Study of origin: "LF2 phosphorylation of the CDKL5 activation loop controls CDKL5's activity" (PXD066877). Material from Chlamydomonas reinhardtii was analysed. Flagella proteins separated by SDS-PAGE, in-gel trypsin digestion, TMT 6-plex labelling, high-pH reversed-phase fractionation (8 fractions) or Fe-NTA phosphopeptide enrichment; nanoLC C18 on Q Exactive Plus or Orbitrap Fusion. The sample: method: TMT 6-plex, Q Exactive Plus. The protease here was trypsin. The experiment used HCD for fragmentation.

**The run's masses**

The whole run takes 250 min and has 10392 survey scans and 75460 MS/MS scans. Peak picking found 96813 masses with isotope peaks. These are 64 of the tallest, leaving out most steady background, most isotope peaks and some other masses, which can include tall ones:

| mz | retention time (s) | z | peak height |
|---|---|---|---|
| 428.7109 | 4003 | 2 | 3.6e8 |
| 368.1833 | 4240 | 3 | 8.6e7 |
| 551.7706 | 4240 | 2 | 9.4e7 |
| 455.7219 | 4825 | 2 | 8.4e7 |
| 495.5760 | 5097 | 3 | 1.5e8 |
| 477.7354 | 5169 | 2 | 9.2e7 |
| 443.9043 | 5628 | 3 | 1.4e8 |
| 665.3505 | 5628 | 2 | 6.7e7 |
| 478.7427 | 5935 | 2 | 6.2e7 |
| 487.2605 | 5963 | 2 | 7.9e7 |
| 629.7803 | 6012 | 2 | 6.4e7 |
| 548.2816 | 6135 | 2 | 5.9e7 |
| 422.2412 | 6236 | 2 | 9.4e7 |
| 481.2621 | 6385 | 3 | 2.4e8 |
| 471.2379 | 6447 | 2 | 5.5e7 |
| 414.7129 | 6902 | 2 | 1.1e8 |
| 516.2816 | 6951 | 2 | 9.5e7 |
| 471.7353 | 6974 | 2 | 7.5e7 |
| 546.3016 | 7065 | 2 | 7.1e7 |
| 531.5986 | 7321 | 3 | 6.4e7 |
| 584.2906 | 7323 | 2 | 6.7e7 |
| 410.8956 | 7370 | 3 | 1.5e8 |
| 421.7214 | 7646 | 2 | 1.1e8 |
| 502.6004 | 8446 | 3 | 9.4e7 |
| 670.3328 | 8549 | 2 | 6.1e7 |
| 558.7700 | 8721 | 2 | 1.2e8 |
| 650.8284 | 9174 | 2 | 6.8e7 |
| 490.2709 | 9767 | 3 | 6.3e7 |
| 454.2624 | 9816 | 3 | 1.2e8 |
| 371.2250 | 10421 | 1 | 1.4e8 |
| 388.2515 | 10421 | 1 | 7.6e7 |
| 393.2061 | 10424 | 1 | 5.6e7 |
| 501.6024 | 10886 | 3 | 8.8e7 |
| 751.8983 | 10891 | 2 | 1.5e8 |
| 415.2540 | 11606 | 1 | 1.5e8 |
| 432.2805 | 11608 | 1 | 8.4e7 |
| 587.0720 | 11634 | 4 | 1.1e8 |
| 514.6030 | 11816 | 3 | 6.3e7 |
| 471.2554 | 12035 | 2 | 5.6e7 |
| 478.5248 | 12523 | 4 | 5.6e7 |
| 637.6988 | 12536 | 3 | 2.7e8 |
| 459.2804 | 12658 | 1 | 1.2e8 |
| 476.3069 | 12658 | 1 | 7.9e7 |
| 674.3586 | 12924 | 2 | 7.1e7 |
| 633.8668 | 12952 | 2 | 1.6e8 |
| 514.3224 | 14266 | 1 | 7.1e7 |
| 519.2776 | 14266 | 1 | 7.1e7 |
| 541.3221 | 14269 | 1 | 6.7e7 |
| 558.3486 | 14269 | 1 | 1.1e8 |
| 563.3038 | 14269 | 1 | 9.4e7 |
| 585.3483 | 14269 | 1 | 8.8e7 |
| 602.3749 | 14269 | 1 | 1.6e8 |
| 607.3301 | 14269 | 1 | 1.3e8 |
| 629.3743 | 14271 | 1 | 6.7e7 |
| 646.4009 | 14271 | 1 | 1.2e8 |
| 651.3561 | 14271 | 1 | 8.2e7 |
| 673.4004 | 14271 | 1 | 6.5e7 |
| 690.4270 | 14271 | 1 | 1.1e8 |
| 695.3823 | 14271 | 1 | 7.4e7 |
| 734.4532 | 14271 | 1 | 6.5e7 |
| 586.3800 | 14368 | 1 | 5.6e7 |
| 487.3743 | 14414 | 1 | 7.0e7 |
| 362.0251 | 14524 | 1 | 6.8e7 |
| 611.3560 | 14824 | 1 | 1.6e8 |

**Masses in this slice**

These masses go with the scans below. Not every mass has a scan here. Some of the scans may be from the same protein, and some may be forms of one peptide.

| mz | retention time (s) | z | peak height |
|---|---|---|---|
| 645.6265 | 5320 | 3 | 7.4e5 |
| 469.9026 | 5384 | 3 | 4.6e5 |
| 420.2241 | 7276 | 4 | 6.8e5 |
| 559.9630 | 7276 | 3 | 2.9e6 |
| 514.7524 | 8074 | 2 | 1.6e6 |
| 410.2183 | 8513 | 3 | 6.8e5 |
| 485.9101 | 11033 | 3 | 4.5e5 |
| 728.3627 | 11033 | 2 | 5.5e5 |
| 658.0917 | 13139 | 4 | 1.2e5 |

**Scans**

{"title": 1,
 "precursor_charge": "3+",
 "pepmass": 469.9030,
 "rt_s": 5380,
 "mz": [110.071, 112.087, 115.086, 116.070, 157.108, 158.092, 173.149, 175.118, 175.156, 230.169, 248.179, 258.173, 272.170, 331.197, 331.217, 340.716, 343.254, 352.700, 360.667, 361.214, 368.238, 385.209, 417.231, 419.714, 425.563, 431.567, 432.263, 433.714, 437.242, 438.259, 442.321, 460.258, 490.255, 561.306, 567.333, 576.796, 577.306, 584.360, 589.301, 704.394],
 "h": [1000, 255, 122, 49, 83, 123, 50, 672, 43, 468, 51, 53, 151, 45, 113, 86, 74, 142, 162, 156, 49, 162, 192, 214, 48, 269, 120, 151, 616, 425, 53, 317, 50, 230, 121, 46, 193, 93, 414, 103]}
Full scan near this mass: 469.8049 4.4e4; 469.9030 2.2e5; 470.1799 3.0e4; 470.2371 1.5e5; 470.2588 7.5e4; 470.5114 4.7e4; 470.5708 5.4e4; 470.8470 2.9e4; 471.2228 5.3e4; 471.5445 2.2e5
Best candidate: (+229.16)-TEEHS(+79.97)ALRR
How sure: 0.98
Other possibilities: none
Matched peaks: 110.071: imm. H, 175.118: y1, 437.242: precursor-H3PO4+++, 230.169: whole tag, 589.301: b3, 460.258: b2, 112.087: imm. R-NH3, 561.306: a3, 361.214: y6-H3PO4++, 433.714: b6-H3PO4++, 158.092: y1-NH3, 432.263: a2, 331.217: b1, 584.360: y5-H3PO4, 157.108: y1-H2O, 258.173: y4++, 490.255: b7-H3PO4++

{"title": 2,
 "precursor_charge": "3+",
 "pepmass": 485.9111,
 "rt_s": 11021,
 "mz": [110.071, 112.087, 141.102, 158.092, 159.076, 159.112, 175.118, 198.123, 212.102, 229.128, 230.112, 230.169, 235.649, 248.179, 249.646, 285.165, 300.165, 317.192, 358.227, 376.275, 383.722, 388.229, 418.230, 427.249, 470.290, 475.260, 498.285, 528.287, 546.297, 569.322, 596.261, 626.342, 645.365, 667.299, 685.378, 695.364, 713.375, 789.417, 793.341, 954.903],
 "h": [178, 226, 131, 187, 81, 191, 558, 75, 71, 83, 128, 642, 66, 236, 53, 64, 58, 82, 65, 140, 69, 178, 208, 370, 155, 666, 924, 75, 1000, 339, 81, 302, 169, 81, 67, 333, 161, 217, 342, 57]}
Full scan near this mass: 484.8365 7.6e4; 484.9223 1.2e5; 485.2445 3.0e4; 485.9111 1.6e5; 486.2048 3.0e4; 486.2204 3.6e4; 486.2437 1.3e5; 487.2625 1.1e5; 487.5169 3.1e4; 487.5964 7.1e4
Best candidate: (+229.16)-AGS(+79.97)AAGSVASAAAR
How sure: 0.99
Other possibilities: none
Matched peaks: 546.297: y6, 498.285: b4-H3PO4, 475.260: y5, 230.169: whole tag, 175.118: y1, 427.249: b3-H3PO4, 793.341: b7-H2O, 569.322: b5-H3PO4, 626.342: b6-H3PO4, 112.087: imm. R-NH3, 789.417: y9, 158.092: y1-NH3, 388.229: y4, 645.365: y7, 713.375: b7-H3PO4, 230.112: internal-ASA, 229.128: y2-NH3, 317.192: y3, 667.299: b5, 596.261: b4, 159.076: internal-AS, 528.287: y6-H2O, 212.102: internal-ASA-H2O, 358.227: b2, 300.165: y3-NH3

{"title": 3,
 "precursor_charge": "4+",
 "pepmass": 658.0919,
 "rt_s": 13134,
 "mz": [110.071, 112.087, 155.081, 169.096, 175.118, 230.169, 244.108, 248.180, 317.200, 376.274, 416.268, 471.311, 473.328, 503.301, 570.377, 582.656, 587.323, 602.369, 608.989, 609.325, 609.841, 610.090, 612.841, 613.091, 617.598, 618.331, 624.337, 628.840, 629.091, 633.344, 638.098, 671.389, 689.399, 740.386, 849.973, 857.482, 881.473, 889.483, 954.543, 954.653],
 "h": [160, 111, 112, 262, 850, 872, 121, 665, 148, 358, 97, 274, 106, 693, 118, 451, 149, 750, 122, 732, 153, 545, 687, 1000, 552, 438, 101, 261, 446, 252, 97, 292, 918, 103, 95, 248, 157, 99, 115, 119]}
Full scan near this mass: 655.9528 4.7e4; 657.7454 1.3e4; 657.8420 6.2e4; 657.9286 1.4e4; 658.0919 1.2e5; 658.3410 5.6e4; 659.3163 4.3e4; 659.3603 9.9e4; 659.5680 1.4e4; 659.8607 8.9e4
Best candidate: (+229.16)-SVSVSPALES(+79.97)RPLSSM(+15.99)ASSVRR selected as M+1
How sure: 0.35
Other possibilities: (+229.16)-SVSVSPALESRPLS(+79.97)SM(+15.99)ASSVRR selected as M+1 0.25; (+229.16)-SVSVSPALESRPLSS(+79.97)M(+15.99)ASSVRR selected as M+1 0.25; other 0.15
Localization is not certain.
Matched peaks, taking the likeliest candidate: 689.399: b5, 230.169: whole tag, 175.118: y1, 602.369: b4, 503.301: b3, 671.389: b5-H2O, 633.344: precursor-H3PO4++++, 857.482: b7, 587.323: y5-NH3, 317.200: b1, 112.087: imm. R-NH3, 416.268: b2

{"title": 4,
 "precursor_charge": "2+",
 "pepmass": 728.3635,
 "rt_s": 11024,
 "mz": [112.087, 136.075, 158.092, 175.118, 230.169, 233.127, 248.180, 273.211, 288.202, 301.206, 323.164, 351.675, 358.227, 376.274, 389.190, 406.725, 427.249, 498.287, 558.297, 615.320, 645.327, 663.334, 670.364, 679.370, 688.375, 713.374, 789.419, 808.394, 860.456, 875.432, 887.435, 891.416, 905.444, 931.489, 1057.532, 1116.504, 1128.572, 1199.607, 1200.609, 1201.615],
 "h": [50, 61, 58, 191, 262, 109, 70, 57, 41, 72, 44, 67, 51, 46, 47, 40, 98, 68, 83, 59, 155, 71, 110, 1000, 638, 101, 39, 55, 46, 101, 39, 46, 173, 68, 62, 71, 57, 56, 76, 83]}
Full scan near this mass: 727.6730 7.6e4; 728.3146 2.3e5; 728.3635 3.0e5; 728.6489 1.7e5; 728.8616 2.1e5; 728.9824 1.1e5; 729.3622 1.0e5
Same neutral mass as scan 2, at another charge and at about the same time. Recurring here: that scan's b2, y1 and y9.
Best candidate: (+229.16)-AGS(+79.97)AAGSVASAAAR
How sure: 0.98
Other possibilities: none
Matched peaks: 679.370: precursor-H3PO4++, 230.169: whole tag, 175.118: y1, 713.374: b7-H3PO4, 427.249: b3-H3PO4, 301.206: b1, 498.287: b4-H3PO4, 931.489: y11, 1057.532: y13-H3PO4, 158.092: y1-NH3, 273.211: a1, 358.227: b2, 112.087: imm. R-NH3, 860.456: y10, 789.419: y9

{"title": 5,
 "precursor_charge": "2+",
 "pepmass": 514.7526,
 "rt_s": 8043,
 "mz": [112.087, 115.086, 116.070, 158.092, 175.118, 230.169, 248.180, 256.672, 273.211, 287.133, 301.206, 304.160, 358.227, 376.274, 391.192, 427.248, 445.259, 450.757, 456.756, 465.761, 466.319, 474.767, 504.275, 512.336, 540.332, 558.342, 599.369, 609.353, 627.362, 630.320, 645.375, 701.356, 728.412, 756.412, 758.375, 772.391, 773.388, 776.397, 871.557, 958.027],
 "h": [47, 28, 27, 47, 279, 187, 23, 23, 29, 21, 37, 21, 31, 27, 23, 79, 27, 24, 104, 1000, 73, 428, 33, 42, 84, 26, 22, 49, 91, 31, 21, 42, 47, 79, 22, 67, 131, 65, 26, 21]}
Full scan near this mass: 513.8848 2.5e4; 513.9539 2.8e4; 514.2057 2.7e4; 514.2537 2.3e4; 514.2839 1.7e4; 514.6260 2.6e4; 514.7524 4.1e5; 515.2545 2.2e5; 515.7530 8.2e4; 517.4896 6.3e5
Best candidate: (+229.16)-AGS(+79.97)LSER
How sure: 0.95
Other possibilities: none
Matched peaks: 465.761: precursor-H3PO4++, 175.118: y1, 230.169: whole tag, 627.362: b5-H3PO4, 540.332: b4-H3PO4, 427.248: b3-H3PO4, 756.412: b6-H3PO4, 158.092: y1-NH3, 112.087: imm. R-NH3, 301.206: b1, 504.275: y4, 630.320: y6-H3PO4, 358.227: b2, 273.211: a1, 391.192: y3, 287.133: y2-NH3, 304.160: y2

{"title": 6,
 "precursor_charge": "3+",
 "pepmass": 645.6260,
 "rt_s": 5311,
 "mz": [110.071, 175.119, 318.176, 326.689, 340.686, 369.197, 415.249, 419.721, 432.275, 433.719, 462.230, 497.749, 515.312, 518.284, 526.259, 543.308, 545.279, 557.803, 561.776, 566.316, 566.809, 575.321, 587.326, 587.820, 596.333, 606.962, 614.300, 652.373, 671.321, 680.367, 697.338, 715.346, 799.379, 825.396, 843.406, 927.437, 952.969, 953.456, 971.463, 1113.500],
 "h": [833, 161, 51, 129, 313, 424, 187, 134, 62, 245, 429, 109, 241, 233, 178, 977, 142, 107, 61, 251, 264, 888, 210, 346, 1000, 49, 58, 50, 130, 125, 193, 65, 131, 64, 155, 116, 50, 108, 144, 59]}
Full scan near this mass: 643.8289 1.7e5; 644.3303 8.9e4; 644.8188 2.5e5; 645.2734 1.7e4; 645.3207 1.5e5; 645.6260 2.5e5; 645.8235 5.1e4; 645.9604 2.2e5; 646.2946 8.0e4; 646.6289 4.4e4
Best candidate: (+229.16)-GGAQHGEGAGATS(+79.97)GGGAAGR
How sure: 0.95
Other possibilities: (+229.16)-GGAQHGEGAGAT(+79.97)SGGGAAGR 0.05
Localization is not certain.
Matched peaks, taking the likeliest candidate: 543.308: b4, 110.071: imm. H, 462.230: b8++, 369.197: b6++, 340.686: b5++, 433.719: b7++, 515.312: a4, 415.249: b3, 526.259: b10++, 175.119: y1, 843.406: y11-H3PO4, 971.463: y13-H3PO4, 545.279: y7, 680.367: b5, 497.749: b9++, 715.346: y9-H3PO4, 561.776: b11++, 614.300: y8-H3PO4, 652.373: a5

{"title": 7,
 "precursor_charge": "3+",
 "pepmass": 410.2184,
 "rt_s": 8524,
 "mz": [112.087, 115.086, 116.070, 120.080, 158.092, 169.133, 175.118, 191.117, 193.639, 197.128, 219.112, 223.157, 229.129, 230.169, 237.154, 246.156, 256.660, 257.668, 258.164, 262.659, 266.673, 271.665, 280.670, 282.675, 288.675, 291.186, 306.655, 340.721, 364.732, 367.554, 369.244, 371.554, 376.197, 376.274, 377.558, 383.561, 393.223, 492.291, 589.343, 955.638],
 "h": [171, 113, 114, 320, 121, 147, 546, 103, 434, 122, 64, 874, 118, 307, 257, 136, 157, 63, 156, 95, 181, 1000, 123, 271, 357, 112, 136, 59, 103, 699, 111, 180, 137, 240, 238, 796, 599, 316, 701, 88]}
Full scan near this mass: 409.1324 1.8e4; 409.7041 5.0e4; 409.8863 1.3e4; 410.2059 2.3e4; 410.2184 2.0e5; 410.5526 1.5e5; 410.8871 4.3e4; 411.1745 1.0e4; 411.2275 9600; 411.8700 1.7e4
Best candidate: (+229.16)-RSS(+79.97)PVFAR
How sure: 0.95
Other possibilities: none
Matched peaks: 271.665: b3-H3PO4++, 589.343: y5, 393.223: y3, 175.118: y1, 193.639: b1++, 120.080: imm. F, 492.291: y4, 230.169: whole tag, 237.154: b2++, 377.558: precursor-H3PO4+++, 112.087: imm. R-NH3, 169.133: internal-PV-CO, 376.197: y3-NH3, 246.156: y2, 197.128: internal-PV, 158.092: y1-NH3, 229.129: y2-NH3, 191.117: internal-FA-CO, 219.112: internal-FA

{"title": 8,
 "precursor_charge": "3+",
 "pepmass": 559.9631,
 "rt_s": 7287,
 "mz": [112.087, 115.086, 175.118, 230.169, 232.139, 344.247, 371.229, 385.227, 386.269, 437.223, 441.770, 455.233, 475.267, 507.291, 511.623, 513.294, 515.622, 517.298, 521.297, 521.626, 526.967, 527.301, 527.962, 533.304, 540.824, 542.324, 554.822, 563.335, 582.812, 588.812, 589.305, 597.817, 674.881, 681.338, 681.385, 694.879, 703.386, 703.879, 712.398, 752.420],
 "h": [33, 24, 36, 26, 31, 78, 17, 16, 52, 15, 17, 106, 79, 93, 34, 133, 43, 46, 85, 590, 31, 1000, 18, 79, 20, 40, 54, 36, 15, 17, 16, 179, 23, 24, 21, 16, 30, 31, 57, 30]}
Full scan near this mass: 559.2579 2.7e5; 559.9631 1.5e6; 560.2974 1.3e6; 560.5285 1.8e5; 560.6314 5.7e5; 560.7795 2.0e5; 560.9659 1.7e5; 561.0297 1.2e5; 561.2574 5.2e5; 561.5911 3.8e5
Best candidate: (+229.16)-RPGSAALSRPGS(+79.97)GR
How sure: 0.85
Other possibilities: other 0.15
Matched peaks: 527.301: precursor-H3PO4+++, 597.817: y13-H3PO4++, 455.233: y5-H3PO4, 554.822: b9-NH3++, 386.269: b1, 563.335: b9++, 175.118: y1, 112.087: imm. R-NH3, 232.139: y2, 703.386: b13-H3PO4++, 752.420: b6-NH3, 230.169: whole tag, 674.881: b12-H3PO4++, 681.385: b5-NH3, 441.770: b7++, 385.227: b6++

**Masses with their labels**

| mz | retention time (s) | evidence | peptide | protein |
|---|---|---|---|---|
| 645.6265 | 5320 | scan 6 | (+229.16)-GGAQHGEGAGATS(+79.97)GGGAAGR (site uncertain) | Uncharacterized protein (A0A2K3DNE6) |
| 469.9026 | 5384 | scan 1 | (+229.16)-TEEHS(+79.97)ALRR | Uncharacterized protein (A0A2K3DNE6) |
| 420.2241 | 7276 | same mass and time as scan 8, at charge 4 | (+229.16)-RPGSAALSRPGS(+79.97)GR | Uncharacterized protein (A0A2K3DNE6) |
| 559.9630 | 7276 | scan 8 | (+229.16)-RPGSAALSRPGS(+79.97)GR | Uncharacterized protein (A0A2K3DNE6) |
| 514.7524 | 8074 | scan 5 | (+229.16)-AGS(+79.97)LSER | TOG domain-containing protein (A0A2K3DXK9) |
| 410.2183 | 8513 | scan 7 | (+229.16)-RSS(+79.97)PVFAR | TOG domain-containing protein (A0A2K3DXK9) |
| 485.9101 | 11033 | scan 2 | (+229.16)-AGS(+79.97)AAGSVASAAAR | TOG domain-containing protein (A0A2K3DXK9) |
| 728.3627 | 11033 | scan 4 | (+229.16)-AGS(+79.97)AAGSVASAAAR | TOG domain-containing protein (A0A2K3DXK9) |
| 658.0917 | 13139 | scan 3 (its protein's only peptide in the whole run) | (+229.16)-SVSVSPALES(+79.97)RPLSSM(+15.99)ASSVRR selected as M+1 (site uncertain) | Uncharacterized protein (A8JGP1) (rests on one peptide) |

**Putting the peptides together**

- Scans 1, 6 and 8: 3 peptides of Uncharacterized protein (CHLRE_06g272350v5, A0A2K3DNE6). These scans cover residues 268-276, 560-573 and 746-765 of its 765 residues.
- Scans 2, 4, 5 and 7: 3 peptides of TOG domain-containing protein (CHLRE_03g178700v5, A0A2K3DXK9). These scans cover residues 443-457 and 1169-1182 of its 1334 residues.